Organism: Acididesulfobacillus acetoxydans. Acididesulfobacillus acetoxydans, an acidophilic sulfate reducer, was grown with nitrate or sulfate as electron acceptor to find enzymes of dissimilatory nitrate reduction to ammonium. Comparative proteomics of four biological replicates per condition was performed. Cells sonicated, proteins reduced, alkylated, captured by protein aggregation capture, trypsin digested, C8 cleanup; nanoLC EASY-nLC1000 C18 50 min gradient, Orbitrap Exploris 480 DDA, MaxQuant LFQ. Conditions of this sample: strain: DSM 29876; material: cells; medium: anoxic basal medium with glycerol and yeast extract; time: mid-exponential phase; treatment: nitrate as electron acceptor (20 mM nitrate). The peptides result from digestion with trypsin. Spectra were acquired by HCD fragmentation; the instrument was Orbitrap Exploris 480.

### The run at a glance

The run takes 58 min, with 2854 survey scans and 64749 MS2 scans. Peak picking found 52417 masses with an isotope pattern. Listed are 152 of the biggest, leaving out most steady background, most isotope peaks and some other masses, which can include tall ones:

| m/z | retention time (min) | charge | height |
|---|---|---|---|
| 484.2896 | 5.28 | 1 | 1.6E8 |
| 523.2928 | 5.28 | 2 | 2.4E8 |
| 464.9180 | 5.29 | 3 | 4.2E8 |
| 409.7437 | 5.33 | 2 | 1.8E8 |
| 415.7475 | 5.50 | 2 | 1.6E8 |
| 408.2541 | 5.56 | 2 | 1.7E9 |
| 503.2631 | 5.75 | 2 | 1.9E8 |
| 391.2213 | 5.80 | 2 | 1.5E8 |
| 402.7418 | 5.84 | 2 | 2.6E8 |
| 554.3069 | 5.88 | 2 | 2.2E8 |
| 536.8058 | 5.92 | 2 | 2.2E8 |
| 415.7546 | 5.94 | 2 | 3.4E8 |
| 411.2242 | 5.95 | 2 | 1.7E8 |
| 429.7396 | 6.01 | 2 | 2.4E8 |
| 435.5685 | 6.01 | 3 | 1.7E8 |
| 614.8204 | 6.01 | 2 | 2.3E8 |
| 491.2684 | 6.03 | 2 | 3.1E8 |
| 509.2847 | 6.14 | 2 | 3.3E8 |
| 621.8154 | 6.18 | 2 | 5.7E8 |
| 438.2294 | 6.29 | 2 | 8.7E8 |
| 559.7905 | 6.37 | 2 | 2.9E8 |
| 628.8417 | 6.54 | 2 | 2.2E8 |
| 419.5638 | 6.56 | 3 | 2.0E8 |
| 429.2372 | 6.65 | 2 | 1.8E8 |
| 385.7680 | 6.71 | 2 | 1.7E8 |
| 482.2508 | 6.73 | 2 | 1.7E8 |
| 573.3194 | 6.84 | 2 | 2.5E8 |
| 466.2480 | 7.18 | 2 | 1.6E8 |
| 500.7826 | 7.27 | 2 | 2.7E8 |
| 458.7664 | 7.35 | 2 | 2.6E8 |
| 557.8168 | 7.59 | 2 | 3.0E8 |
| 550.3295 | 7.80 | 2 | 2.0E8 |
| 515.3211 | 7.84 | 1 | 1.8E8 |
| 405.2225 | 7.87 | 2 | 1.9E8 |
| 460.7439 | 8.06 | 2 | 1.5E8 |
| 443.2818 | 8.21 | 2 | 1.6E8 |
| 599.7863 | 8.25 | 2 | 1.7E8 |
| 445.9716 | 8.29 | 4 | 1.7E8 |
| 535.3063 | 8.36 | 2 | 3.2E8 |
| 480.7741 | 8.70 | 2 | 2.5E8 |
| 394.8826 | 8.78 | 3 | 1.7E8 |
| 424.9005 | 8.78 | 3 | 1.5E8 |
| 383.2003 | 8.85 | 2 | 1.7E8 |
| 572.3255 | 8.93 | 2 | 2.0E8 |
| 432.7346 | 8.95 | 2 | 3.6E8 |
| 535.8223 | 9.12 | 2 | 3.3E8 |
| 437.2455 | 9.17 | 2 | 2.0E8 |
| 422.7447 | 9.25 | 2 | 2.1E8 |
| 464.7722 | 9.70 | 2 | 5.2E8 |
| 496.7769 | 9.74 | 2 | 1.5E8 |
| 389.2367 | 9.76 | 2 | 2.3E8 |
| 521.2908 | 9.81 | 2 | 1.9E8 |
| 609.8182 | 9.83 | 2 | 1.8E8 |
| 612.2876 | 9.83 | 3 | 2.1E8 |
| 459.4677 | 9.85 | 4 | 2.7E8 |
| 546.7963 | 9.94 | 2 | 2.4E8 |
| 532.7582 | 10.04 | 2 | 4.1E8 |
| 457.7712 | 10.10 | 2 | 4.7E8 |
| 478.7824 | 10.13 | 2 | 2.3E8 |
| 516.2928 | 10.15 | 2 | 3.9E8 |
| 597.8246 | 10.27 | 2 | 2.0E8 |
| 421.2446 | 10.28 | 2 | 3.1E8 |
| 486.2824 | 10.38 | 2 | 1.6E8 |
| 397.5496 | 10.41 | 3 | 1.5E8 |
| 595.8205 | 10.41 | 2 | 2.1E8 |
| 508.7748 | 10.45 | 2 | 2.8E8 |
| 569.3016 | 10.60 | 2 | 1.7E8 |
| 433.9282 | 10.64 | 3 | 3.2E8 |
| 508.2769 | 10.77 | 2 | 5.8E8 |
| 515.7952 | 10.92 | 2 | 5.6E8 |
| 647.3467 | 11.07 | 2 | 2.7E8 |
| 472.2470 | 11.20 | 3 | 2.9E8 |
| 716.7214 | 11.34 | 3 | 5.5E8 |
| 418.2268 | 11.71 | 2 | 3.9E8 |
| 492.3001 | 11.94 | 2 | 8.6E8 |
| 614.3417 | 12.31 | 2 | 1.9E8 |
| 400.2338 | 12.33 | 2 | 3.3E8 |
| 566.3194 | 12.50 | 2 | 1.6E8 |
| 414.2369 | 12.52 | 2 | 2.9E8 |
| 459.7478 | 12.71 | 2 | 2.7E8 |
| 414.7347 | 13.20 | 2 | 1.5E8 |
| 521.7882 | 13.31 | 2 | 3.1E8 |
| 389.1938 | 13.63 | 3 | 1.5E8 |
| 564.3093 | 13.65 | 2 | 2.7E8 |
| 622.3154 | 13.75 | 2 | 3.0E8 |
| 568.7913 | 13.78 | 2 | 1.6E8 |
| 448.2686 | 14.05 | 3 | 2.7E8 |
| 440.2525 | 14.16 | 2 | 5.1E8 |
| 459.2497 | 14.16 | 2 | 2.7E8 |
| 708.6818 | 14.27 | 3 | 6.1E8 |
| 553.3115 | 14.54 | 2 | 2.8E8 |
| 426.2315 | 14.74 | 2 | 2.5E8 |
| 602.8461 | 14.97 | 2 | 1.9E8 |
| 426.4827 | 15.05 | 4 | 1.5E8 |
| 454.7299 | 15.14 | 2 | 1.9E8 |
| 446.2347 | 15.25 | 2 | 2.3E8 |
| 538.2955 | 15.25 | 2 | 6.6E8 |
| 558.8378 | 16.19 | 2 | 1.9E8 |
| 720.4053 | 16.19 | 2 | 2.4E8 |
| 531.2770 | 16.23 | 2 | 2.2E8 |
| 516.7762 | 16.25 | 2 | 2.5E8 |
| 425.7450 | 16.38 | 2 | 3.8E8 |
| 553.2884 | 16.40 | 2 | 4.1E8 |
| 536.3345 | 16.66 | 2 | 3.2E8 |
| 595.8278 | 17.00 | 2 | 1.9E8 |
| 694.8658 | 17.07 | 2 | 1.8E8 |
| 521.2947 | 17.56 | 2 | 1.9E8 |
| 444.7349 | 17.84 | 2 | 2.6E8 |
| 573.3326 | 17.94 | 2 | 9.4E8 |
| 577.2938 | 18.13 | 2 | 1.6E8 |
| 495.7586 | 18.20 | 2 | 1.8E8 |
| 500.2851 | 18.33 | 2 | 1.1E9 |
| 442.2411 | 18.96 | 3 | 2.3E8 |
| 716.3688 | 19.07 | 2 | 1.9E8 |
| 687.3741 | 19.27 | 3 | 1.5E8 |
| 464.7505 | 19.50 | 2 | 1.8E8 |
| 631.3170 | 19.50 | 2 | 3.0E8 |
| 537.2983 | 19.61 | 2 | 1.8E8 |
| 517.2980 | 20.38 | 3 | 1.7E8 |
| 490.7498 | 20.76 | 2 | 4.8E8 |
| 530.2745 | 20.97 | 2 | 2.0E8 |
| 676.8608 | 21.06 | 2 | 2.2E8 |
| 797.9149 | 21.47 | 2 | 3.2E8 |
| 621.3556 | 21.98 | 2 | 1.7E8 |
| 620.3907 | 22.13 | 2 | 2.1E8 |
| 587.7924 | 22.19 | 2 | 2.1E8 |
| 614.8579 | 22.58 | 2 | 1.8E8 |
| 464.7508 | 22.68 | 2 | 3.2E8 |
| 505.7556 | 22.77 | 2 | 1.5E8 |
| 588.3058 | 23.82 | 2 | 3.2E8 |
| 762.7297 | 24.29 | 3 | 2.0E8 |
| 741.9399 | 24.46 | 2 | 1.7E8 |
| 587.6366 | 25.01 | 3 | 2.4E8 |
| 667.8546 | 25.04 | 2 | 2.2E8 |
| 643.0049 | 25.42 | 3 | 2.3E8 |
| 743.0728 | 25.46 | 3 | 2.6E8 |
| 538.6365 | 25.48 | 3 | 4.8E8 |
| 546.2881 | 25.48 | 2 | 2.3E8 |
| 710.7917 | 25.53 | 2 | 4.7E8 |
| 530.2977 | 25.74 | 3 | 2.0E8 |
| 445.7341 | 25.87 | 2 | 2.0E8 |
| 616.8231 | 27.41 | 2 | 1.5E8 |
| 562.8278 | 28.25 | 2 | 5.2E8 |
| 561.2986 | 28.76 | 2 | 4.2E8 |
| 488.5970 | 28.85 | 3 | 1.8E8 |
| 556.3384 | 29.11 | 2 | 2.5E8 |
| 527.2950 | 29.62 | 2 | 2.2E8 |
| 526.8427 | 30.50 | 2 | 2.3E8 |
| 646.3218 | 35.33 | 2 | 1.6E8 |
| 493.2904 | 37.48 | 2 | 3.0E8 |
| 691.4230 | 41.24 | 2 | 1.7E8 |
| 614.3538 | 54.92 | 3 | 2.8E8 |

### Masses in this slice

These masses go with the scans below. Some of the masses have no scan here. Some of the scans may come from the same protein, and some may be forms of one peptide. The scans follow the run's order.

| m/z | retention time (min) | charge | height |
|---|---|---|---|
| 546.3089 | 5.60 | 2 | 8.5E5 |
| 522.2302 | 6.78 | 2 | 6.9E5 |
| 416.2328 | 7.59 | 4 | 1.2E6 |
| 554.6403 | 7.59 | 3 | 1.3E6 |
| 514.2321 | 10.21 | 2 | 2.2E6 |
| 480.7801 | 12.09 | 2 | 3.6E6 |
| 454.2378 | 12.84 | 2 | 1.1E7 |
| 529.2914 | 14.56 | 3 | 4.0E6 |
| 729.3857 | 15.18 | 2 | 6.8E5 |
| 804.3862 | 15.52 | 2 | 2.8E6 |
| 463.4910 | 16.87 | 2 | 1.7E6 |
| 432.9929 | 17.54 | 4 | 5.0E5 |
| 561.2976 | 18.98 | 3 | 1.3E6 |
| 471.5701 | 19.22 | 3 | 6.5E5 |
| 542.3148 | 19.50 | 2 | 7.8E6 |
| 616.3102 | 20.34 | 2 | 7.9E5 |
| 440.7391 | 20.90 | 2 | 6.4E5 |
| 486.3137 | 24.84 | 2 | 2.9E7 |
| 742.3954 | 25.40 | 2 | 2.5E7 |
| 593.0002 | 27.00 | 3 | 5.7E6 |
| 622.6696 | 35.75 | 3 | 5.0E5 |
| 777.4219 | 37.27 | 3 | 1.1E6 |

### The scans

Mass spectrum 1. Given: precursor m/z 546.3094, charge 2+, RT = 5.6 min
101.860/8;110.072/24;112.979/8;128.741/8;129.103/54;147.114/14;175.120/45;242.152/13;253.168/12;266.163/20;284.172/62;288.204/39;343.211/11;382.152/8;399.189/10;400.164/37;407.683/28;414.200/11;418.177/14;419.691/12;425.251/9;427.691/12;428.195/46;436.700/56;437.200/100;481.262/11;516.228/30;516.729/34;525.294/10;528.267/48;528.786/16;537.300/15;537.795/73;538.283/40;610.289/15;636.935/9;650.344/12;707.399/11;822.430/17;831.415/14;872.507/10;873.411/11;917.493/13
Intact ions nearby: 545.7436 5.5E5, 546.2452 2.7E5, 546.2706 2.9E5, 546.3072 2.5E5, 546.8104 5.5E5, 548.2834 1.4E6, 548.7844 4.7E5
Best match: LRDGHAPGIR [confident]
Source protein: Adenine deaminase (ade, A0A8S0WR00)
Identified fragments:
101.860/8 = ?;110.072/24 = imm H;112.979/8 = ?;128.741/8 = ?;129.103/54 = ?;147.114/14 = ?;175.120/45 = y1;242.152/13 = ?;253.168/12 = b2-17;266.163/20 = ?;284.172/62 = ?;288.204/39 = y2;343.211/11 = ?;382.152/8 = ?;399.189/10 = ?;400.164/37 = ?;407.683/28 = ?;414.200/11 = ?;418.177/14 = ?;419.691/12 = ?;425.251/9 = y4-17;427.691/12 = ?;428.195/46 = ?;436.700/56 = ?;437.200/100 = ?;481.262/11 = y9-17^2;516.228/30 = ?;516.729/34 = ?;525.294/10 = ?;528.267/48 = ?;528.786/16 = ?;537.300/15 = p-18^2;537.795/73 = p-17^2;538.283/40 = ?;610.289/15 = ?;636.935/9 = ?;650.344/12 = b6;707.399/11 = y7;822.430/17 = y8;831.415/14 = ?;872.507/10 = ?;873.411/11 = ?;917.493/13 = b9

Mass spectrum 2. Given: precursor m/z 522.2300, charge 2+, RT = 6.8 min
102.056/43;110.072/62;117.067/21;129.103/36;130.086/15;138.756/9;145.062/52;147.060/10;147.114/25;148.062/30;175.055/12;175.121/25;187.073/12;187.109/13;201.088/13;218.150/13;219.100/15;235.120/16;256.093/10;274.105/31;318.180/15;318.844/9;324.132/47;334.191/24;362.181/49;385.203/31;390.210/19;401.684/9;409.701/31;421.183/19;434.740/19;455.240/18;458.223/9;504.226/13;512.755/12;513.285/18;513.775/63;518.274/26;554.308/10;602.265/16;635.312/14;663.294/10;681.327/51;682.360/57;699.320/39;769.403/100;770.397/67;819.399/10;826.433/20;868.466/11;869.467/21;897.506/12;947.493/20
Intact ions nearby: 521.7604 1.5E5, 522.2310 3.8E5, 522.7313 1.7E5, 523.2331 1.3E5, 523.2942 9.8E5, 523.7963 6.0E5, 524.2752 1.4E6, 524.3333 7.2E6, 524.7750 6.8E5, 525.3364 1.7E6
Best match: SGEAPHVM(+15.99)AE [confident]
Source protein: Drug resistance transporter EmrB/QacA subfamily (DEACI_0229, A0A8S0VVJ1)
Identified fragments:
102.056/43 = imm E;110.072/62 = imm H;117.067/21 = a2;129.103/36 = ?;130.086/15 = ?;138.756/9 = ?;145.062/52 = b2;147.060/10 = ?;147.114/25 = ?;148.062/30 = y1;175.055/12 = ?;175.121/25 = ?;187.073/12 = ?;187.109/13 = ?;201.088/13 = y2-18;218.150/13 = ?;219.100/15 = y2;235.120/16 = ?;256.093/10 = b3-18;274.105/31 = b3;318.180/15 = ?;318.844/9 = ?;324.132/47 = ?;334.191/24 = int. PHV;362.181/49 = ?;385.203/31 = ?;390.210/19 = ?;401.684/9 = ?;409.701/31 = ?;421.183/19 = ?;434.740/19 = ?;455.240/18 = ?;458.223/9 = ?;504.226/13 = ?;512.755/12 = ?;513.285/18 = ?;513.775/63 = ?;518.274/26 = ?;554.308/10 = ?;602.265/16 = y5;635.312/14 = ?;663.294/10 = ?;681.327/51 = ?;682.360/57 = ?;699.320/39 = y6;769.403/100 = ?;770.397/67 = ?;819.399/10 = ?;826.433/20 = ?;868.466/11 = ?;869.467/21 = ?;897.506/12 = ?;947.493/20 = ?

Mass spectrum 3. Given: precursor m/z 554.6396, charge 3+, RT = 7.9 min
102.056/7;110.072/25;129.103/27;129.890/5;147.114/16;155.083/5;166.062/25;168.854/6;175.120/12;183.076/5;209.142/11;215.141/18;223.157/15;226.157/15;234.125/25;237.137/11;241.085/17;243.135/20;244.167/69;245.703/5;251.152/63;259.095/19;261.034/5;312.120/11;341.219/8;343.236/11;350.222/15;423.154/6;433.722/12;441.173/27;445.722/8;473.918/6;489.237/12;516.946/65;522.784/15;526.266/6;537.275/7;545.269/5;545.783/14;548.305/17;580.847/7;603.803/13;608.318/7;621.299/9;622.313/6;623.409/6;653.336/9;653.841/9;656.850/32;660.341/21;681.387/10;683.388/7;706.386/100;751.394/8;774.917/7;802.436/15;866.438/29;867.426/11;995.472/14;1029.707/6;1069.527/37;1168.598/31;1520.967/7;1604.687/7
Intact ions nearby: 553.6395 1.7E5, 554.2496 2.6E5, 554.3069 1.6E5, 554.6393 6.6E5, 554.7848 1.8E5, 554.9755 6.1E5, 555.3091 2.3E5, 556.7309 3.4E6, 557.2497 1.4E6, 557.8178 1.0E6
Best match: LHVSERPEKQDVPK [probable]
Source protein: Maebl (DEACI_1944, A0A8S0WQ07)
Identified fragments:
102.056/7 = imm E;110.072/25 = imm H;129.103/27 = y1-18;129.890/5 = ?;147.114/16 = y1;155.083/5 = ?;166.062/25 = ?;168.854/6 = ?;175.120/12 = ?;183.076/5 = ?;209.142/11 = ?;215.141/18 = ?;223.157/15 = a2;226.157/15 = y2-18;234.125/25 = ?;237.137/11 = ?;241.085/17 = ?;243.135/20 = ?;244.167/69 = y2;245.703/5 = ?;251.152/63 = b2;259.095/19 = ?;261.034/5 = ?;312.120/11 = ?;341.219/8 = ?;343.236/11 = y3;350.222/15 = b3;423.154/6 = ?;433.722/12 = ?;441.173/27 = ?;445.722/8 = ?;473.918/6 = ?;489.237/12 = ?;516.946/65 = y13^3;522.784/15 = ?;526.266/6 = ?;537.275/7 = ?;545.269/5 = ?;545.783/14 = ?;548.305/17 = ?;580.847/7 = ?;603.803/13 = ?;608.318/7 = ?;621.299/9 = ?;622.313/6 = ?;623.409/6 = ?;653.336/9 = ?;653.841/9 = ?;656.850/32 = y11^2;660.341/21 = b11^2;681.387/10 = ?;683.388/7 = ?;706.386/100 = y12^2;751.394/8 = ?;774.917/7 = y13^2;802.436/15 = ?;866.438/29 = ?;867.426/11 = ?;995.472/14 = ?;1029.707/6 = ?;1069.527/37 = ?;1168.598/31 = ?;1520.967/7 = ?;1604.687/7 = ?

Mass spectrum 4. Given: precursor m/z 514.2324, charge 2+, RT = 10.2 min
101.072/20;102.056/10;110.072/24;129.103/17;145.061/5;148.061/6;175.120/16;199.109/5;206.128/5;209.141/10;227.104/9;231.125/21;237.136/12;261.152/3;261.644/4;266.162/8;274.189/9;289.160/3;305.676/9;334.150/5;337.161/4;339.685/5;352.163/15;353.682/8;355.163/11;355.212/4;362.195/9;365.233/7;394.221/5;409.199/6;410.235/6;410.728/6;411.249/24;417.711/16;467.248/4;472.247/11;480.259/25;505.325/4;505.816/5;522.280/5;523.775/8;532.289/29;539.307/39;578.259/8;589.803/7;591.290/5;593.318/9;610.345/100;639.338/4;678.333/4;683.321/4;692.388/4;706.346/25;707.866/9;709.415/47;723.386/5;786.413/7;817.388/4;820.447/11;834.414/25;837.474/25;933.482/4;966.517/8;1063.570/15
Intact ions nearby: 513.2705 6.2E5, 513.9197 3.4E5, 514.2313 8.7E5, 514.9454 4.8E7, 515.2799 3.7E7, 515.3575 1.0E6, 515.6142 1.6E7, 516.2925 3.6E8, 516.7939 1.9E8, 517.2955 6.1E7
Against scan 2, the neutral mass is about 16.00 Da lighter. The peaks in common include scan 2's b2 and y1. Shifted by that mass: that scan's y6 to 683.32.
Best match: SGEAPHVMAE [probable]
Source protein: Drug resistance transporter EmrB/QacA subfamily (DEACI_0229, A0A8S0VVJ1)
Identified fragments:
101.072/20 = ?;102.056/10 = imm E;110.072/24 = imm H;129.103/17 = ?;145.061/5 = b2;148.061/6 = y1;175.120/16 = ?;199.109/5 = ?;206.128/5 = ?;209.141/10 = ?;227.104/9 = ?;231.125/21 = ?;237.136/12 = ?;261.152/3 = ?;261.644/4 = ?;266.162/8 = ?;274.189/9 = ?;289.160/3 = ?;305.676/9 = ?;334.150/5 = ?;337.161/4 = ?;339.685/5 = ?;352.163/15 = ?;353.682/8 = ?;355.163/11 = ?;355.212/4 = ?;362.195/9 = ?;365.233/7 = ?;394.221/5 = ?;409.199/6 = ?;410.235/6 = ?;410.728/6 = ?;411.249/24 = ?;417.711/16 = ?;467.248/4 = ?;472.247/11 = ?;480.259/25 = ?;505.325/4 = ?;505.816/5 = ?;522.280/5 = ?;523.775/8 = ?;532.289/29 = ?;539.307/39 = ?;578.259/8 = ?;589.803/7 = ?;591.290/5 = ?;593.318/9 = ?;610.345/100 = ?;639.338/4 = ?;678.333/4 = b7;683.321/4 = y6;692.388/4 = ?;706.346/25 = ?;707.866/9 = ?;709.415/47 = ?;723.386/5 = ?;786.413/7 = ?;817.388/4 = ?;820.447/11 = ?;834.414/25 = ?;837.474/25 = ?;933.482/4 = ?;966.517/8 = ?;1063.570/15 = ?
Apparently also in the isolation window: KHVDPEQVAQHVR [z=3] - y1 175.12, b2 266.16, y2 274.19, y3 411.25, b4 480.26, y4 539.31, y5 610.35, y6 709.42, b7 834.41, y7 837.47, b8 933.48, y8 966.52, y9 1063.57

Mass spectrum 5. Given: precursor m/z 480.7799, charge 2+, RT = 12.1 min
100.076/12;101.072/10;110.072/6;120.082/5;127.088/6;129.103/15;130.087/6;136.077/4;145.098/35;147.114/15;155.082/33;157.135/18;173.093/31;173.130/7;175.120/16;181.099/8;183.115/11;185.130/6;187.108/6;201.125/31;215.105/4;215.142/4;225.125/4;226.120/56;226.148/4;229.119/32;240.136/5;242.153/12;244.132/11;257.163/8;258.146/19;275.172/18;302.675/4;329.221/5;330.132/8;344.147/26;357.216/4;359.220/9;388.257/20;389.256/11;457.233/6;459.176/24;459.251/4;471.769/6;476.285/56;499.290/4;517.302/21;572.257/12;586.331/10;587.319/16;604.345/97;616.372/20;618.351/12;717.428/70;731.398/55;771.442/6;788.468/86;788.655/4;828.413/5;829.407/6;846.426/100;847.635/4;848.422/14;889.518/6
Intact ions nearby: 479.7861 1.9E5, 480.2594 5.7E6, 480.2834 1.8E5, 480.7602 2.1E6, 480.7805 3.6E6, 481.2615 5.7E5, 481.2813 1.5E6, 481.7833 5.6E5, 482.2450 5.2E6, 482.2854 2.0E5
Best match: ATALQSTLR [confident]
Source protein: Drug resistance transporter EmrB/QacA subfamily (DEACI_0229, A0A8S0VVJ1)
Identified fragments:
100.076/12 = ?;101.072/10 = imm Q;110.072/6 = ?;120.082/5 = ?;127.088/6 = ?;129.103/15 = ?;130.087/6 = ?;136.077/4 = ?;145.098/35 = a2;147.114/15 = ?;155.082/33 = b2-18;157.135/18 = int. AL-28;173.093/31 = b2;173.130/7 = ?;175.120/16 = y1;181.099/8 = ?;183.115/11 = ?;185.130/6 = int. AL;187.108/6 = ?;201.125/31 = ?;215.105/4 = ?;215.142/4 = int. TL;225.125/4 = ?;226.120/56 = b3-18;226.148/4 = ?;229.119/32 = ?;240.136/5 = ?;242.153/12 = int. LQ;244.132/11 = b3;257.163/8 = ?;258.146/19 = ?;275.172/18 = ?;302.675/4 = y5^2;329.221/5 = a4;330.132/8 = ?;344.147/26 = ?;357.216/4 = b4;359.220/9 = y6^2;388.257/20 = ?;389.256/11 = y3;457.233/6 = ?;459.176/24 = ?;459.251/4 = ?;471.769/6 = p-18^2;476.285/56 = y4;499.290/4 = ?;517.302/21 = ?;572.257/12 = ?;586.331/10 = y5-18;587.319/16 = y5-17;604.345/97 = y5;616.372/20 = ?;618.351/12 = ?;717.428/70 = y6;731.398/55 = ?;771.442/6 = y7-17;788.468/86 = y7;788.655/4 = ?;828.413/5 = ?;829.407/6 = ?;846.426/100 = ?;847.635/4 = ?;848.422/14 = ?;889.518/6 = y8
Apparently also in the isolation window: IDDVELQK [z=2] - y1 147.11, b2 229.12, y2 275.17, b3 344.15, y3 388.26, y4 517.30, b5 572.26, y5 616.37, y6 731.40, y7 846.43

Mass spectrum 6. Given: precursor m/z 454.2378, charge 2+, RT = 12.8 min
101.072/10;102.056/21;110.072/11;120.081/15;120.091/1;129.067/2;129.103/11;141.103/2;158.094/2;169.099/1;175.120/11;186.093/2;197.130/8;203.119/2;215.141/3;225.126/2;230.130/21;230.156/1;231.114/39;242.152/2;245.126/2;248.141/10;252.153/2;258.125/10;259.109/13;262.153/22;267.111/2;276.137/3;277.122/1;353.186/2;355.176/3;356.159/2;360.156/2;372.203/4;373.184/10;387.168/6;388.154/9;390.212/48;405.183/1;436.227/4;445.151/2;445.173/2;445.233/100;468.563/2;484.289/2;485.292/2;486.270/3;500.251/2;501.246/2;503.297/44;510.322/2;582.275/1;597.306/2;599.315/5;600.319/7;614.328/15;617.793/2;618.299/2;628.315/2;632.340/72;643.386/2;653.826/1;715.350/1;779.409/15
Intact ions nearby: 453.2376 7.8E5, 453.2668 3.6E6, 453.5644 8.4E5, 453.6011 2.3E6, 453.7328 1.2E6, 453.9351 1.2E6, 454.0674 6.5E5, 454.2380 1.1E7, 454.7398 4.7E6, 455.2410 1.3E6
Best match: QFEIQSR [confident]
Source protein: Maebl (DEACI_1944, A0A8S0WQ07)
Identified fragments:
101.072/10 = a1;102.056/21 = imm E;110.072/11 = ?;120.081/15 = imm F;120.091/1 = ?;129.067/2 = ?;129.103/11 = ?;141.103/2 = ?;158.094/2 = y1-17;169.099/1 = ?;175.120/11 = y1;186.093/2 = ?;197.130/8 = ?;203.119/2 = ?;215.141/3 = ?;225.126/2 = ?;230.130/21 = ?;230.156/1 = ?;231.114/39 = ?;242.152/2 = int. IQ;245.126/2 = y2-17;248.141/10 = a2;252.153/2 = y4^2;258.125/10 = b2-18;259.109/13 = b2-17;262.153/22 = y2;267.111/2 = ?;276.137/3 = b2;277.122/1 = int. FE;353.186/2 = ?;355.176/3 = ?;356.159/2 = ?;360.156/2 = ?;372.203/4 = y3-18;373.184/10 = y3-17;387.168/6 = b3-18;388.154/9 = b3-17;390.212/48 = y3;405.183/1 = b3;436.227/4 = ?;445.151/2 = ?;445.173/2 = ?;445.233/100 = p-18^2;468.563/2 = ?;484.289/2 = ?;485.292/2 = ?;486.270/3 = y4-17;500.251/2 = b4-18;501.246/2 = ?;503.297/44 = y4;510.322/2 = ?;582.275/1 = ?;597.306/2 = ?;599.315/5 = ?;600.319/7 = ?;614.328/15 = y5-18;617.793/2 = ?;618.299/2 = ?;628.315/2 = b5-18;632.340/72 = y5;643.386/2 = ?;653.826/1 = ?;715.350/1 = b6-18;779.409/15 = y6

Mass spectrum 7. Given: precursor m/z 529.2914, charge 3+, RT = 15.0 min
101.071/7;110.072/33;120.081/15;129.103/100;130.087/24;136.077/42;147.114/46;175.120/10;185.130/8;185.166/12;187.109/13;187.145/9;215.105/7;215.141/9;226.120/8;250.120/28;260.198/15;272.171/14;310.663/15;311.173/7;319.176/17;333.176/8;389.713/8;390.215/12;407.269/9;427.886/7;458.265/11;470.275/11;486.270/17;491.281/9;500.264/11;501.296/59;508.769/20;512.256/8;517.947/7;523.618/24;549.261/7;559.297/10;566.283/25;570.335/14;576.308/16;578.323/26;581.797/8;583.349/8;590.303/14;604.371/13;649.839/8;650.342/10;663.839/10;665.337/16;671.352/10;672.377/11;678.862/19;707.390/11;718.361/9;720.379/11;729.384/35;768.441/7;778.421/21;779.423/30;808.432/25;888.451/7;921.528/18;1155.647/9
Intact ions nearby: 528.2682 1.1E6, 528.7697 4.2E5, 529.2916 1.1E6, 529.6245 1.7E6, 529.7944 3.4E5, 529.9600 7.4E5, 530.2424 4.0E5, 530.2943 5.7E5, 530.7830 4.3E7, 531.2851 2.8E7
Best match: KTSNPHITHYFIK [confident]
Source protein: Maebl (DEACI_1944, A0A8S0WQ07)
Identified fragments:
101.071/7 = ?;110.072/33 = imm H;120.081/15 = imm F;129.103/100 = y1-18;130.087/24 = y1-17;136.077/42 = imm Y;147.114/46 = y1;175.120/10 = ?;185.130/8 = ?;185.166/12 = ?;187.109/13 = ?;187.145/9 = int. IT-28;215.105/7 = ?;215.141/9 = int. IT;226.120/8 = ?;250.120/28 = ?;260.198/15 = y2;272.171/14 = ?;310.663/15 = ?;311.173/7 = ?;319.176/17 = ?;333.176/8 = b6^2;389.713/8 = b7^2;390.215/12 = ?;407.269/9 = y3;427.886/7 = ?;458.265/11 = ?;470.275/11 = ?;486.270/17 = ?;491.281/9 = ?;500.264/11 = b9-17^2;501.296/59 = ?;508.769/20 = b9^2;512.256/8 = ?;517.947/7 = ?;523.618/24 = p-17^3;549.261/7 = ?;559.297/10 = ?;566.283/25 = ?;570.335/14 = y4;576.308/16 = ?;578.323/26 = y9^2;581.797/8 = b10-17^2;583.349/8 = ?;590.303/14 = b10^2;604.371/13 = ?;649.839/8 = ?;650.342/10 = ?;663.839/10 = b11^2;665.337/16 = b6;671.352/10 = ?;672.377/11 = ?;678.862/19 = y11^2;707.390/11 = y5;718.361/9 = ?;720.379/11 = b12^2;729.384/35 = y12^2;768.441/7 = ?;778.421/21 = b7;779.423/30 = ?;808.432/25 = y6;888.451/7 = ?;921.528/18 = y7;1155.647/9 = y9

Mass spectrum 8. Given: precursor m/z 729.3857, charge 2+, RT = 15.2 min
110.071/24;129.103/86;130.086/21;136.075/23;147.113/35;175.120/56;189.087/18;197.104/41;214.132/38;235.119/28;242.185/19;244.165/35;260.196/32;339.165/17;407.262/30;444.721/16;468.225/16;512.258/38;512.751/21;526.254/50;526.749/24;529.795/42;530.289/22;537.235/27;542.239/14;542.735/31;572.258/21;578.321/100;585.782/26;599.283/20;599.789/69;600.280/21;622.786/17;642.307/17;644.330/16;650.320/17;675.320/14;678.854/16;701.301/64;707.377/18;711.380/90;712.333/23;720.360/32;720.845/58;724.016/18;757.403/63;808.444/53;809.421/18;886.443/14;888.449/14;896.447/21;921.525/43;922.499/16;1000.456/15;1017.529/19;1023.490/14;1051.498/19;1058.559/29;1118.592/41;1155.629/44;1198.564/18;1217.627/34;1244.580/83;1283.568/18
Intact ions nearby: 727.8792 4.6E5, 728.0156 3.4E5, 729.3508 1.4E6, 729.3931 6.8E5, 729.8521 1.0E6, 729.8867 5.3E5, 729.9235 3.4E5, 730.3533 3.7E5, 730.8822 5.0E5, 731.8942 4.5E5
Compared with scan 7, this peptide measures about 128.10 Da lighter. The peaks in common include that scan's y2, y3, y5, y6, y7, y9, y9^2 and y11^2. Shifted by that mass, divided by the ion's charge: scan 7's b6 to 537.24 (b5 here), b7 to 650.32 (b6 here), b9^2 to 444.72 (b8^2 here), b10^2 to 526.25 (b9^2 here), b11^2 to 599.79 (b10^2 here).
Best match: TSNPHITHYFIK [confident]
Source protein: Maebl (DEACI_1944, A0A8S0WQ07)
Identified fragments:
110.071/24 = imm H;129.103/86 = y1-18;130.086/21 = y1-17;136.075/23 = imm Y;147.113/35 = y1;175.120/56 = ?;189.087/18 = b2;197.104/41 = ?;214.132/38 = ?;235.119/28 = ?;242.185/19 = y2-18;244.165/35 = ?;260.196/32 = y2;339.165/17 = ?;407.262/30 = y3;444.721/16 = b8^2;468.225/16 = ?;512.258/38 = ?;512.751/21 = ?;526.254/50 = b9^2;526.749/24 = ?;529.795/42 = y8^2;530.289/22 = ?;537.235/27 = b5;542.239/14 = ?;542.735/31 = ?;572.258/21 = ?;578.321/100 = y9^2;585.782/26 = ?;599.283/20 = ?;599.789/69 = b10^2;600.280/21 = ?;622.786/17 = ?;642.307/17 = ?;644.330/16 = ?;650.320/17 = b6;675.320/14 = ?;678.854/16 = y11^2;701.301/64 = ?;707.377/18 = y5;711.380/90 = ?;712.333/23 = ?;720.360/32 = ?;720.845/58 = ?;724.016/18 = ?;757.403/63 = ?;808.444/53 = y6;809.421/18 = ?;886.443/14 = ?;888.449/14 = b8;896.447/21 = ?;921.525/43 = y7;922.499/16 = ?;1000.456/15 = ?;1017.529/19 = ?;1023.490/14 = ?;1051.498/19 = b9;1058.559/29 = y8;1118.592/41 = ?;1155.629/44 = y9;1198.564/18 = b10;1217.627/34 = ?;1244.580/83 = ?;1283.568/18 = ?
Apparently also in the isolation window: GRPFALDEHMER [z=2] - y1 175.12, b2 214.13, y4 572.26, y5 701.30, b7 757.40, b8 886.44, y8 1000.46, y10 1244.58

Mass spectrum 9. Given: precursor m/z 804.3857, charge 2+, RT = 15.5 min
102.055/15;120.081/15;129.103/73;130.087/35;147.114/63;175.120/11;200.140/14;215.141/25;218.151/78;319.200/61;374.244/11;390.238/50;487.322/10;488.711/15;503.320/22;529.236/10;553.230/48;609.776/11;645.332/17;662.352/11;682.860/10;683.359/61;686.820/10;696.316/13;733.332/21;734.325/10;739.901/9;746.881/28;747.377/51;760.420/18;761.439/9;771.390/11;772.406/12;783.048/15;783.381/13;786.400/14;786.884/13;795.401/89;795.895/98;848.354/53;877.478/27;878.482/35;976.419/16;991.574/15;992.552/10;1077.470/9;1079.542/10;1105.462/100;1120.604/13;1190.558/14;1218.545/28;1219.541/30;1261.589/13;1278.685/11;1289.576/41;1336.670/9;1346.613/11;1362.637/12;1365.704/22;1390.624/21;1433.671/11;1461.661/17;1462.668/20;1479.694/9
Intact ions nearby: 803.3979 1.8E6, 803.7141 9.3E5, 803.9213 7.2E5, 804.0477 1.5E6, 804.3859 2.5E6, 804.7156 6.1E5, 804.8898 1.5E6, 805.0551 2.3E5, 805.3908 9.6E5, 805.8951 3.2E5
Best match: DREQGFDQEIATAK [probable]
Source protein: D-ribose-binding protein (DEACI_0201, A0A8S0X6Z2)
Identified fragments:
102.055/15 = imm E;120.081/15 = imm F;129.103/73 = y1-18;130.087/35 = y1-17;147.114/63 = y1;175.120/11 = ?;200.140/14 = y2-18;215.141/25 = ?;218.151/78 = y2;319.200/61 = y3;374.244/11 = ?;390.238/50 = y4;487.322/10 = ?;488.711/15 = b8^2;503.320/22 = y5;529.236/10 = b4;553.230/48 = b9^2;609.776/11 = b10^2;645.332/17 = ?;662.352/11 = ?;682.860/10 = ?;683.359/61 = ?;686.820/10 = b12-18^2;696.316/13 = ?;733.332/21 = b6;734.325/10 = ?;739.901/9 = ?;746.881/28 = y13^2;747.377/51 = y13^2 M+1;760.420/18 = y7;761.439/9 = ?;771.390/11 = ?;772.406/12 = ?;783.048/15 = ?;783.381/13 = ?;786.400/14 = ?;786.884/13 = ?;795.401/89 = ?;795.895/98 = ?;848.354/53 = b7;877.478/27 = ?;878.482/35 = ?;976.419/16 = b8;991.574/15 = ?;992.552/10 = ?;1077.470/9 = a9;1079.542/10 = y10;1105.462/100 = b9;1120.604/13 = ?;1190.558/14 = y11-17;1218.545/28 = b10;1219.541/30 = b10 M+1;1261.589/13 = a11;1278.685/11 = ?;1289.576/41 = b11;1336.670/9 = ?;1346.613/11 = ?;1362.637/12 = a12;1365.704/22 = ?;1390.624/21 = b12;1433.671/11 = a13;1461.661/17 = b13;1462.668/20 = b13 M+1;1479.694/9 = ?

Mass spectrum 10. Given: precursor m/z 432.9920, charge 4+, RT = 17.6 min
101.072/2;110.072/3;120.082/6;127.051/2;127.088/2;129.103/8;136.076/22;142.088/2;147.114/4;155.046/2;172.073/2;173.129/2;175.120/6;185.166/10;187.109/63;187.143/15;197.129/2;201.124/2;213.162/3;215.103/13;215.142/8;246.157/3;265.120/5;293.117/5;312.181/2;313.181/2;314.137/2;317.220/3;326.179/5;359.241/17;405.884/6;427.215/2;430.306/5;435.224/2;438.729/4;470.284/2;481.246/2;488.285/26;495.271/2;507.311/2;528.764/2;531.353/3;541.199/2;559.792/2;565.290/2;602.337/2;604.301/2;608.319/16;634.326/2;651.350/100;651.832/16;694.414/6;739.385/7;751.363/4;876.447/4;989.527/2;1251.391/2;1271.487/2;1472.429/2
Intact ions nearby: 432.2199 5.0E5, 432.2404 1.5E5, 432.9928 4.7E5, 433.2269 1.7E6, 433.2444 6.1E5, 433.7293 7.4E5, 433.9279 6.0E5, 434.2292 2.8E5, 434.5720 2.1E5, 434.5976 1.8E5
Best match: VITLSPELHHEQIGR [confident]
Source protein: Collagenase-like protease (DEACI_0611, A0A8S0Y1U2)
Identified fragments:
101.072/2 = imm Q;110.072/3 = imm H;120.082/6 = ?;127.051/2 = ?;127.088/2 = ?;129.103/8 = ?;136.076/22 = ?;142.088/2 = ?;147.114/4 = ?;155.046/2 = ?;172.073/2 = ?;173.129/2 = ?;175.120/6 = y1;185.166/10 = a2;187.109/63 = ?;187.143/15 = ?;197.129/2 = ?;201.124/2 = ?;213.162/3 = b2;215.103/13 = ?;215.142/8 = ?;246.157/3 = ?;265.120/5 = ?;293.117/5 = ?;312.181/2 = ?;313.181/2 = ?;314.137/2 = ?;317.220/3 = ?;326.179/5 = ?;359.241/17 = ?;405.884/6 = y10^3;427.215/2 = ?;430.306/5 = ?;435.224/2 = ?;438.729/4 = y7^2;470.284/2 = ?;481.246/2 = ?;488.285/26 = ?;495.271/2 = y8^2;507.311/2 = ?;528.764/2 = ?;531.353/3 = ?;541.199/2 = ?;559.792/2 = y9^2;565.290/2 = ?;602.337/2 = y5;604.301/2 = ?;608.319/16 = y10^2;634.326/2 = ?;651.350/100 = ?;651.832/16 = y11^2;694.414/6 = ?;739.385/7 = y6;751.363/4 = ?;876.447/4 = y7;989.527/2 = y8;1251.391/2 = ?;1271.487/2 = ?;1472.429/2 = ?
Apparently also in the isolation window: GNYTLGLK [z=2] - y1 147.11, b2 172.07, y3 317.22, y4 430.31, y5 531.35, y6 694.41

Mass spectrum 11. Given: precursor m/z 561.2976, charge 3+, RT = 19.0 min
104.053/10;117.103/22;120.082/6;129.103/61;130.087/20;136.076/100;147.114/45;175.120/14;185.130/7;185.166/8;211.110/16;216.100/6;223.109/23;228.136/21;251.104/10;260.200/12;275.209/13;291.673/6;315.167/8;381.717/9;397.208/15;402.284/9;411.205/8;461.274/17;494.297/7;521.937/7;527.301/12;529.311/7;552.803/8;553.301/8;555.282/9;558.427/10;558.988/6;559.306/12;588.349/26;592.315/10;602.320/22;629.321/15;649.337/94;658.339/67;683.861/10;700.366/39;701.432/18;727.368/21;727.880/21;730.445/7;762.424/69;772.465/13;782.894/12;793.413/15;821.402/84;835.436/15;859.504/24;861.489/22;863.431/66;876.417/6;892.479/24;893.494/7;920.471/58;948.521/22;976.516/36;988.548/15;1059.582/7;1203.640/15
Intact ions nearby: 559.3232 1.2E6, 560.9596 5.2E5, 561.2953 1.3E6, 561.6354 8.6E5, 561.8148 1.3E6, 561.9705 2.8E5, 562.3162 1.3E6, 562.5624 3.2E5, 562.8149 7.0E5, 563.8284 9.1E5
Best match: LREAGMYVIGMGEKK [confident]
Source protein: Maebl (DEACI_1944, A0A8S0WQ07)
Identified fragments:
104.053/10 = imm M;117.103/22 = ?;120.082/6 = ?;129.103/61 = y1-18;130.087/20 = y1-17;136.076/100 = imm Y;147.114/45 = y1;175.120/14 = ?;185.130/7 = ?;185.166/8 = ?;211.110/16 = ?;216.100/6 = ?;223.109/23 = ?;228.136/21 = ?;251.104/10 = ?;260.200/12 = ?;275.209/13 = y2;291.673/6 = ?;315.167/8 = int. GEK;381.717/9 = y7^2;397.208/15 = ?;402.284/9 = ?;411.205/8 = b7^2;461.274/17 = y4;494.297/7 = ?;521.937/7 = ?;527.301/12 = b5;529.311/7 = ?;552.803/8 = ?;553.301/8 = ?;555.282/9 = ?;558.427/10 = ?;558.988/6 = ?;559.306/12 = ?;588.349/26 = ?;592.315/10 = y5;602.320/22 = ?;629.321/15 = ?;649.337/94 = y6;658.339/67 = b6;683.861/10 = ?;700.366/39 = ?;701.432/18 = ?;727.368/21 = ?;727.880/21 = ?;730.445/7 = ?;762.424/69 = y7;772.465/13 = ?;782.894/12 = ?;793.413/15 = ?;821.402/84 = b7;835.436/15 = ?;859.504/24 = ?;861.489/22 = y8;863.431/66 = ?;876.417/6 = ?;892.479/24 = a8;893.494/7 = ?;920.471/58 = b8;948.521/22 = ?;976.516/36 = ?;988.548/15 = ?;1059.582/7 = ?;1203.640/15 = ?
Apparently also in the isolation window: RETLEAYIK [z=2] - y2 260.20, y4 494.30, b6 700.37, b7 863.43, b8 976.52

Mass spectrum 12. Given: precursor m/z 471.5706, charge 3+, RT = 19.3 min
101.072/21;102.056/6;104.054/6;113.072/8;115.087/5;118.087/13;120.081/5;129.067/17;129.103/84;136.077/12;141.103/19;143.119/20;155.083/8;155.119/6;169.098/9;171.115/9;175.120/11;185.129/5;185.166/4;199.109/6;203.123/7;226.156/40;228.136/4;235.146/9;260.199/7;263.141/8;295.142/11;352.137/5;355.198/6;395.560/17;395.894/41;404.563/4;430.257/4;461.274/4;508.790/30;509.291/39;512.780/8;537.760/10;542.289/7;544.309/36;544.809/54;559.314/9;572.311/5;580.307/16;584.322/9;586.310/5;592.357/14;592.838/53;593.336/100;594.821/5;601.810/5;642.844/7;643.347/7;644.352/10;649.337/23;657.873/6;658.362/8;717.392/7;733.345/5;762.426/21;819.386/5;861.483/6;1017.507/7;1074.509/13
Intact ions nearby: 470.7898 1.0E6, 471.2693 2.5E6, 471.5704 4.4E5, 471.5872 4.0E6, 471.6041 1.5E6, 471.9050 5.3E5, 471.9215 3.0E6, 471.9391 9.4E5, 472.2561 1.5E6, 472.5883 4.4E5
Against scan 11, the neutral mass is about 269.18 Da lighter. Shared peaks include scan 11's y4, y6, y7 and y8.
Best match: EAGMYVIGMGEKK [probable]
Source protein: Maebl (DEACI_1944, A0A8S0WQ07)
Identified fragments:
101.072/21 = ?;102.056/6 = a1;104.054/6 = imm M;113.072/8 = ?;115.087/5 = ?;118.087/13 = ?;120.081/5 = ?;129.067/17 = ?;129.103/84 = y1-18;136.077/12 = imm Y;141.103/19 = ?;143.119/20 = ?;155.083/8 = ?;155.119/6 = ?;169.098/9 = ?;171.115/9 = ?;175.120/11 = ?;185.129/5 = ?;185.166/4 = ?;199.109/6 = ?;203.123/7 = ?;226.156/40 = ?;228.136/4 = ?;235.146/9 = ?;260.199/7 = ?;263.141/8 = ?;295.142/11 = ?;352.137/5 = ?;355.198/6 = ?;395.560/17 = ?;395.894/41 = ?;404.563/4 = ?;430.257/4 = ?;461.274/4 = y4;508.790/30 = ?;509.291/39 = ?;512.780/8 = y9^2;537.760/10 = ?;542.289/7 = ?;544.309/36 = ?;544.809/54 = ?;559.314/9 = ?;572.311/5 = ?;580.307/16 = ?;584.322/9 = ?;586.310/5 = ?;592.357/14 = ?;592.838/53 = ?;593.336/100 = ?;594.821/5 = ?;601.810/5 = ?;642.844/7 = ?;643.347/7 = ?;644.352/10 = ?;649.337/23 = y6;657.873/6 = ?;658.362/8 = ?;717.392/7 = ?;733.345/5 = ?;762.426/21 = y7;819.386/5 = ?;861.483/6 = y8;1017.507/7 = ?;1074.509/13 = ?

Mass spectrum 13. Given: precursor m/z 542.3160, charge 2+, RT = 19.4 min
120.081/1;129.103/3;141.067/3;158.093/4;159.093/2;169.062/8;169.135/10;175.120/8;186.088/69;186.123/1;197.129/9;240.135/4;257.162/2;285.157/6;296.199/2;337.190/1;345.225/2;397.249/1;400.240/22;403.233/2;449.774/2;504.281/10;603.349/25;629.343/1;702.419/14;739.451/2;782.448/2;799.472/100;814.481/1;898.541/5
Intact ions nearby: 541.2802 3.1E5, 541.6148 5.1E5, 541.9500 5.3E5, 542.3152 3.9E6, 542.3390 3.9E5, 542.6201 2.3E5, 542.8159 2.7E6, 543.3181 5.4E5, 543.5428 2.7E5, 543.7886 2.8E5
Best match: ANVPVVTLDR [confident]
Source protein: D-ribose-binding protein (DEACI_0201, A0A8S0X6Z2)
Identified fragments:
120.081/1 = ?;129.103/3 = ?;141.067/3 = ?;158.093/4 = a2;159.093/2 = ?;169.062/8 = b2-17;169.135/10 = int. VP-28;175.120/8 = y1;186.088/69 = b2;186.123/1 = ?;197.129/9 = int. VP;240.135/4 = ?;257.162/2 = a3;285.157/6 = b3;296.199/2 = int. VPV;337.190/1 = ?;345.225/2 = ?;397.249/1 = int. PVVT;400.240/22 = y7^2;403.233/2 = y3;449.774/2 = y8^2;504.281/10 = y4;603.349/25 = y5;629.343/1 = ?;702.419/14 = y6;739.451/2 = ?;782.448/2 = y7-17;799.472/100 = y7;814.481/1 = ?;898.541/5 = y8

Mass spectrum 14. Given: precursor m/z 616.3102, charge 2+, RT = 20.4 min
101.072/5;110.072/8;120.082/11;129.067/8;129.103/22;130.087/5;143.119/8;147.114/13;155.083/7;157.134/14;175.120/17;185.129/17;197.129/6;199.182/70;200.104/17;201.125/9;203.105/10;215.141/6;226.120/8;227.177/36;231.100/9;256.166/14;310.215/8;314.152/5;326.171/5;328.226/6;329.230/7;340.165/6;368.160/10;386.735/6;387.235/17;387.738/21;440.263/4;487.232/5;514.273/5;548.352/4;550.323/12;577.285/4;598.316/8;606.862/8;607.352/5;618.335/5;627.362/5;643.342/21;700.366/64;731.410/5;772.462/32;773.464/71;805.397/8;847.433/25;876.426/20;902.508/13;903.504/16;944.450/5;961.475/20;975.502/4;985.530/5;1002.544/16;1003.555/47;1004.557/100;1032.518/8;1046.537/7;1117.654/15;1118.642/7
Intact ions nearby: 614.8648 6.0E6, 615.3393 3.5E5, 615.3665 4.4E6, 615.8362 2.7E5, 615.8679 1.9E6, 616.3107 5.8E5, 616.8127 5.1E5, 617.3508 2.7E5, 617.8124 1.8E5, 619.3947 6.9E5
Best match: AGAANFGPEELR [confident]
Source protein: Collagenase-like protease (DEACI_0611, A0A8S0Y1U2)
Identified fragments:
101.072/5 = a2;110.072/8 = ?;120.082/11 = imm F;129.067/8 = b2;129.103/22 = ?;130.087/5 = ?;143.119/8 = ?;147.114/13 = ?;155.083/7 = ?;157.134/14 = ?;175.120/17 = y1;185.129/17 = ?;197.129/6 = ?;199.182/70 = ?;200.104/17 = b3;201.125/9 = ?;203.105/10 = ?;215.141/6 = ?;226.120/8 = ?;227.177/36 = ?;231.100/9 = ?;256.166/14 = ?;310.215/8 = ?;314.152/5 = ?;326.171/5 = ?;328.226/6 = ?;329.230/7 = ?;340.165/6 = ?;368.160/10 = b5-17;386.735/6 = ?;387.235/17 = ?;387.738/21 = ?;440.263/4 = ?;487.232/5 = ?;514.273/5 = ?;548.352/4 = ?;550.323/12 = ?;577.285/4 = ?;598.316/8 = ?;606.862/8 = ?;607.352/5 = ?;618.335/5 = ?;627.362/5 = ?;643.342/21 = y5;700.366/64 = y6;731.410/5 = ?;772.462/32 = ?;773.464/71 = ?;805.397/8 = ?;847.433/25 = y7;876.426/20 = ?;902.508/13 = ?;903.504/16 = ?;944.450/5 = y8-17;961.475/20 = y8;975.502/4 = ?;985.530/5 = ?;1002.544/16 = ?;1003.555/47 = ?;1004.557/100 = ?;1032.518/8 = y9;1046.537/7 = ?;1117.654/15 = ?;1118.642/7 = ?
Apparently also in the isolation window: ALAVAEVNAGMGK [z=2] - y1 147.11, b2 185.13, b3 256.17, y8 805.40, y9 876.43, y10 975.50, y11 1046.54

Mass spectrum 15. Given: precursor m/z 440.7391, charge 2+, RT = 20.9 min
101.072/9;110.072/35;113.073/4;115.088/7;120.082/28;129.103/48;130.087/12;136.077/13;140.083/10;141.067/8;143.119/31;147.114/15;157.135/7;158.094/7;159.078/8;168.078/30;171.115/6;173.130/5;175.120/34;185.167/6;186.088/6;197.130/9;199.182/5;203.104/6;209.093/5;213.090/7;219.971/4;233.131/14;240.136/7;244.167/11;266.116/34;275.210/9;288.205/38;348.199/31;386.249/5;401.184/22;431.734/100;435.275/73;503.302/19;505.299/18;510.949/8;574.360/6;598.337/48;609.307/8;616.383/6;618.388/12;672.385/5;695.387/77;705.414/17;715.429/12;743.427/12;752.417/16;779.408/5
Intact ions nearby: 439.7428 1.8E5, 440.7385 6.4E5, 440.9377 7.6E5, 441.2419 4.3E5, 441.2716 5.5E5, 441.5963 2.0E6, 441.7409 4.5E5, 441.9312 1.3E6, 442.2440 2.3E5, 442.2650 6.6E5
Best match: QGPYFLR [confident]
Source protein: Collagenase-like protease (DEACI_0611, A0A8S0Y1U2)
Identified fragments:
101.072/9 = a1;110.072/35 = ?;113.073/4 = ?;115.088/7 = ?;120.082/28 = imm F;129.103/48 = ?;130.087/12 = ?;136.077/13 = imm Y;140.083/10 = ?;141.067/8 = ?;143.119/31 = ?;147.114/15 = ?;157.135/7 = ?;158.094/7 = a2;159.078/8 = ?;168.078/30 = b2-18;171.115/6 = ?;173.130/5 = ?;175.120/34 = y1;185.167/6 = ?;186.088/6 = b2;197.130/9 = ?;199.182/5 = ?;203.104/6 = ?;209.093/5 = ?;213.090/7 = ?;219.971/4 = ?;233.131/14 = ?;240.136/7 = ?;244.167/11 = ?;266.116/34 = b3-17;275.210/9 = ?;288.205/38 = y2;348.199/31 = y5^2;386.249/5 = ?;401.184/22 = ?;431.734/100 = p-18^2;435.275/73 = y3;503.302/19 = ?;505.299/18 = ?;510.949/8 = ?;574.360/6 = ?;598.337/48 = y4;609.307/8 = ?;616.383/6 = ?;618.388/12 = ?;672.385/5 = ?;695.387/77 = y5;705.414/17 = ?;715.429/12 = ?;743.427/12 = ?;752.417/16 = y6;779.408/5 = ?

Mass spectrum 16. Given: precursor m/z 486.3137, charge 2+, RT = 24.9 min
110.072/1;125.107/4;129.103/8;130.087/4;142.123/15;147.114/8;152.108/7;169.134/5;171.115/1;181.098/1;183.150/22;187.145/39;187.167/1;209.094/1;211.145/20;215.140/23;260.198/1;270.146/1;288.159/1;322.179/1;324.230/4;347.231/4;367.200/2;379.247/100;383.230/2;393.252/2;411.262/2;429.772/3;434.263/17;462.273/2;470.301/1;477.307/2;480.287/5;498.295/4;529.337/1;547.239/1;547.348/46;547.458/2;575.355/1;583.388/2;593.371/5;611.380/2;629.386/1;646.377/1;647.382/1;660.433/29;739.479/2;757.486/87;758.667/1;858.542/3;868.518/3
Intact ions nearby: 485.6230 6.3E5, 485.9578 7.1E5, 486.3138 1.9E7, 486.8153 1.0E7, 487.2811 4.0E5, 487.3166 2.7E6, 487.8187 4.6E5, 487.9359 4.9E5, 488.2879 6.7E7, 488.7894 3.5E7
Best match: LTPLISSLK [confident]
Source protein: Maebl (DEACI_1944, A0A8S0WQ07)
Identified fragments:
110.072/1 = ?;125.107/4 = ?;129.103/8 = y1-18;130.087/4 = y1-17;142.123/15 = ?;147.114/8 = y1;152.108/7 = ?;169.134/5 = ?;171.115/1 = ?;181.098/1 = ?;183.150/22 = int. PL-28;187.145/39 = a2;187.167/1 = ?;209.094/1 = ?;211.145/20 = int. PL;215.140/23 = b2;260.198/1 = y2;270.146/1 = int. ISS-18;288.159/1 = int. ISS;322.179/1 = ?;324.230/4 = int. PLI;347.231/4 = y3;367.200/2 = ?;379.247/100 = y7^2;383.230/2 = ?;393.252/2 = ?;411.262/2 = int. PLIS;429.772/3 = y8^2;434.263/17 = y4;462.273/2 = ?;470.301/1 = ?;477.307/2 = p-18^2;480.287/5 = ?;498.295/4 = int. PLISS;529.337/1 = y5-18;547.239/1 = ?;547.348/46 = y5;547.458/2 = ?;575.355/1 = ?;583.388/2 = ?;593.371/5 = ?;611.380/2 = int. PLISSL;629.386/1 = ?;646.377/1 = ?;647.382/1 = ?;660.433/29 = y6;739.479/2 = y7-18;757.486/87 = y7;758.667/1 = ?;858.542/3 = y8;868.518/3 = ?

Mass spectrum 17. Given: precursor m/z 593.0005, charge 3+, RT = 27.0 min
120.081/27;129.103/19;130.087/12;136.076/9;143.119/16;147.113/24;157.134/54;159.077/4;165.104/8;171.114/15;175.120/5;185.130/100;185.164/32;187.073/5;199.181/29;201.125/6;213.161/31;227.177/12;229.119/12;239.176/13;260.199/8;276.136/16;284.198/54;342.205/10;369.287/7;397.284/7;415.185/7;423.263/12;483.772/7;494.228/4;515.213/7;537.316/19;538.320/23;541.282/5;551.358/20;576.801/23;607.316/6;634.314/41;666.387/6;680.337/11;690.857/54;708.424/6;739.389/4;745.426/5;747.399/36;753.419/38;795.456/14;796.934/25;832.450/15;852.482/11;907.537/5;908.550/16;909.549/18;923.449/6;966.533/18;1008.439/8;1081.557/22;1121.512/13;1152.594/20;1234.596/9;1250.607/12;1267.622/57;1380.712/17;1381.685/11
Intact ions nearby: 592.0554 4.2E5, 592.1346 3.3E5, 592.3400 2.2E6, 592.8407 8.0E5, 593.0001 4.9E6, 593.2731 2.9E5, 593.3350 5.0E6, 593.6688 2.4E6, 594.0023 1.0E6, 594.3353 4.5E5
Best match: IAVLIDADNVSDKYIK [confident]
Source protein: Maebl (DEACI_1944, A0A8S0WQ07)
Identified fragments:
120.081/27 = ?;129.103/19 = y1-18;130.087/12 = y1-17;136.076/9 = imm Y;143.119/16 = int. AV-28;147.113/24 = y1;157.134/54 = a2;159.077/4 = int. DA-28;165.104/8 = ?;171.114/15 = int. AV;175.120/5 = ?;185.130/100 = b2;185.164/32 = int. VL-28;187.073/5 = int. DA;199.181/29 = int. LI-28;201.125/6 = int. ID-28;213.161/31 = int. VL;227.177/12 = int. LI;229.119/12 = int. ID;239.176/13 = ?;260.199/8 = y2;276.136/16 = ?;284.198/54 = b3;342.205/10 = int. LID;369.287/7 = a4;397.284/7 = b4;415.185/7 = int. IDAD;423.263/12 = y3;483.772/7 = y8^2;494.228/4 = int. SDKY;515.213/7 = ?;537.316/19 = ?;538.320/23 = ?;541.282/5 = y9^2;551.358/20 = y4;576.801/23 = y10^2;607.316/6 = ?;634.314/41 = y11^2;666.387/6 = y5;680.337/11 = ?;690.857/54 = y12^2;708.424/6 = ?;739.389/4 = ?;745.426/5 = ?;747.399/36 = y13^2;753.419/38 = y6;795.456/14 = ?;796.934/25 = y14^2;832.450/15 = y15^2;852.482/11 = y7;907.537/5 = ?;908.550/16 = ?;909.549/18 = ?;923.449/6 = ?;966.533/18 = y8;1008.439/8 = ?;1081.557/22 = y9;1121.512/13 = ?;1152.594/20 = y10;1234.596/9 = ?;1250.607/12 = y11-17;1267.622/57 = y11;1380.712/17 = y12;1381.685/11 = ?

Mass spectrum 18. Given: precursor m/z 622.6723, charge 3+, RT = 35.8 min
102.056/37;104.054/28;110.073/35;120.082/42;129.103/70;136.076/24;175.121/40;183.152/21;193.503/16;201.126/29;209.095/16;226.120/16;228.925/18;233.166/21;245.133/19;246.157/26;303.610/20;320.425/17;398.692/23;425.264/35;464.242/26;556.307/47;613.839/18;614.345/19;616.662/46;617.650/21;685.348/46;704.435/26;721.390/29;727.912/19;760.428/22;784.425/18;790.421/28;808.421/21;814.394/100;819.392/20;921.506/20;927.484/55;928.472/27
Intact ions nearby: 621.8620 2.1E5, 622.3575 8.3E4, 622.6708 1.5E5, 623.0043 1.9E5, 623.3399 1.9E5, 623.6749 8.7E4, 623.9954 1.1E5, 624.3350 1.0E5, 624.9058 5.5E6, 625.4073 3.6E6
Best match: EPADKVVSILEEMHIR [probable]
Source protein: Adenine deaminase (ade, A0A8S0WR00)
Identified fragments:
102.056/37 = a1;104.054/28 = imm M;110.073/35 = imm H;120.082/42 = ?;129.103/70 = ?;136.076/24 = ?;175.121/40 = y1;183.152/21 = ?;193.503/16 = ?;201.126/29 = int. SI;209.095/16 = b2-18;226.120/16 = ?;228.925/18 = ?;233.166/21 = ?;245.133/19 = ?;246.157/26 = ?;303.610/20 = ?;320.425/17 = ?;398.692/23 = y6-18^2;425.264/35 = y3;464.242/26 = y7^2;556.307/47 = y4;613.839/18 = y10^2;614.345/19 = y10^2 M+1;616.662/46 = p-18^3;617.650/21 = ?;685.348/46 = y5;704.435/26 = ?;721.390/29 = b7-18;727.912/19 = ?;760.428/22 = ?;784.425/18 = ?;790.421/28 = ?;808.421/21 = b8-18;814.394/100 = y6;819.392/20 = ?;921.506/20 = b9-18;927.484/55 = y7;928.472/27 = ?

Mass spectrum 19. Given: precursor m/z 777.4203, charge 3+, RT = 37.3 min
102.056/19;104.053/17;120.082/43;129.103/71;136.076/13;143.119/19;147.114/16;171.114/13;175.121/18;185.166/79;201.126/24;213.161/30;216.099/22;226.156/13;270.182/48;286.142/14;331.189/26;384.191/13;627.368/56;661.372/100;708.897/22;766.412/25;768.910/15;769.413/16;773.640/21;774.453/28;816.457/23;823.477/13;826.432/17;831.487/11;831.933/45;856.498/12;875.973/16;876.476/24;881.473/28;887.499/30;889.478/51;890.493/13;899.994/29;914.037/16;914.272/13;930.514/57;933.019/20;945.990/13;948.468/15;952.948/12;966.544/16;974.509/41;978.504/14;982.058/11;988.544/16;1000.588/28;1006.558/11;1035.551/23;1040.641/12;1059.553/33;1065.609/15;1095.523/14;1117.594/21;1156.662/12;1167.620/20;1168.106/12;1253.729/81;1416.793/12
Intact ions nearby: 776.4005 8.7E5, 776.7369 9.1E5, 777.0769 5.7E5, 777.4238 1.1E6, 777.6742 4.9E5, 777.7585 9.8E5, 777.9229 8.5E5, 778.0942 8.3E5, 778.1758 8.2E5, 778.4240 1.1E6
Best match: VIGLGEVMDYPGVLAGKEDLVR [confident]
Source protein: Adenine deaminase (ade, A0A8S0WR00)
Identified fragments:
102.056/19 = imm E;104.053/17 = imm M;120.082/43 = ?;129.103/71 = ?;136.076/13 = imm Y;143.119/19 = ?;147.114/16 = ?;171.114/13 = ?;175.121/18 = y1;185.166/79 = a2;201.126/24 = ?;213.161/30 = b2;216.099/22 = ?;226.156/13 = ?;270.182/48 = b3;286.142/14 = int. GEV;331.189/26 = ?;384.191/13 = ?;627.368/56 = y12^2;661.372/100 = ?;708.897/22 = y13^2;766.412/25 = y14^2;768.910/15 = ?;769.413/16 = ?;773.640/21 = ?;774.453/28 = ?;816.457/23 = y7;823.477/13 = ?;826.432/17 = ?;831.487/11 = ?;831.933/45 = y15^2;856.498/12 = ?;875.973/16 = ?;876.476/24 = ?;881.473/28 = y16^2;887.499/30 = y8;889.478/51 = ?;890.493/13 = ?;899.994/29 = ?;914.037/16 = ?;914.272/13 = ?;930.514/57 = ?;933.019/20 = ?;945.990/13 = y17^2;948.468/15 = ?;952.948/12 = ?;966.544/16 = ?;974.509/41 = y18^2;978.504/14 = ?;982.058/11 = ?;988.544/16 = ?;1000.588/28 = y9;1006.558/11 = ?;1035.551/23 = ?;1040.641/12 = ?;1059.553/33 = y20^2;1065.609/15 = ?;1095.523/14 = ?;1117.594/21 = ?;1156.662/12 = ?;1167.620/20 = ?;1168.106/12 = ?;1253.729/81 = y12;1416.793/12 = y13
Apparently also in the isolation window: SQSVKPPELVIKPVQNDMEVDIPEFLR [z=4] - b2 216.10, y5 661.37, y6 774.45, y7 889.48, y9 1117.59

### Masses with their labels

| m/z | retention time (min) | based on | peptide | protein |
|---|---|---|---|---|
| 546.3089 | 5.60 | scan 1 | LRDGHAPGIR | ade |
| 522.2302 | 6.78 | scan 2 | SGEAPHVM(+15.99)AE | Drug resistance transporter EmrB/QacA subfamily (A0A8S0VVJ1) |
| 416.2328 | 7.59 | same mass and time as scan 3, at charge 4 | LHVSERPEKQDVPK | Maebl (A0A8S0WQ07) |
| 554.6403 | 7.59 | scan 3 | LHVSERPEKQDVPK | Maebl (A0A8S0WQ07) |
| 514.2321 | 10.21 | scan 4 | SGEAPHVMAE | Drug resistance transporter EmrB/QacA subfamily (A0A8S0VVJ1) |
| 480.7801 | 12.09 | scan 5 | ATALQSTLR | Drug resistance transporter EmrB/QacA subfamily (A0A8S0VVJ1) |
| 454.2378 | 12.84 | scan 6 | QFEIQSR | Maebl (A0A8S0WQ07) |
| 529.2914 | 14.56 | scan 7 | KTSNPHITHYFIK | Maebl (A0A8S0WQ07) |
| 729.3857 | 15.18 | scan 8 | TSNPHITHYFIK | Maebl (A0A8S0WQ07) |
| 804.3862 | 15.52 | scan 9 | DREQGFDQEIATAK | D-ribose-binding protein (A0A8S0X6Z2) |
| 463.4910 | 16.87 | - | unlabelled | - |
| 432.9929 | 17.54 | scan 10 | VITLSPELHHEQIGR | Collagenase-like protease (A0A8S0Y1U2) |
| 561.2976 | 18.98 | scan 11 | LREAGMYVIGMGEKK | Maebl (A0A8S0WQ07) |
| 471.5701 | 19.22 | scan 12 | EAGMYVIGMGEKK | Maebl (A0A8S0WQ07) |
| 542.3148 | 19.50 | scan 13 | ANVPVVTLDR | D-ribose-binding protein (A0A8S0X6Z2) |
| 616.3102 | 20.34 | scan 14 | AGAANFGPEELR | Collagenase-like protease (A0A8S0Y1U2) |
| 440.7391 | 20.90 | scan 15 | QGPYFLR | Collagenase-like protease (A0A8S0Y1U2) |
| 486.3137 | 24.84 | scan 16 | LTPLISSLK | Maebl (A0A8S0WQ07) |
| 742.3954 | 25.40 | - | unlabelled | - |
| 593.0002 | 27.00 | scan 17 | IAVLIDADNVSDKYIK | Maebl (A0A8S0WQ07) |
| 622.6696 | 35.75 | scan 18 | EPADKVVSILEEMHIR | ade |
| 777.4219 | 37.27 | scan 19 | VIGLGEVMDYPGVLAGKEDLVR | ade |

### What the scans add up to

- Scans 1, 18 and 19: 3 peptides of Adenine deaminase (ade, A0A8S0WR00). These scans cover residues 185-206, 214-223 and 585-600 of its 647 residues.
- Scans 2, 4 and 5: 2 peptides of Drug resistance transporter EmrB/QacA subfamily (DEACI_0229, A0A8S0VVJ1). These scans cover residues 393-401 and 503-512 of its 512 residues.
- Scans 3, 6, 7, 8, 11, 12, 16 and 17: 8 peptides of Maebl (DEACI_1944, A0A8S0WQ07). These scans cover residues 7-22, 111-125, 153-166 and 219-247 of its 253 residues.
- Scans 9 and 13: 2 peptides of D-ribose-binding protein (DEACI_0201, A0A8S0X6Z2). These scans cover residues 120-129 and 179-192 of its 317 residues.
- Scans 10, 14 and 15: 3 peptides of Collagenase-like protease (DEACI_0611, A0A8S0Y1U2). These scans cover residues 61-72, 707-721 and 764-770 of its 873 residues.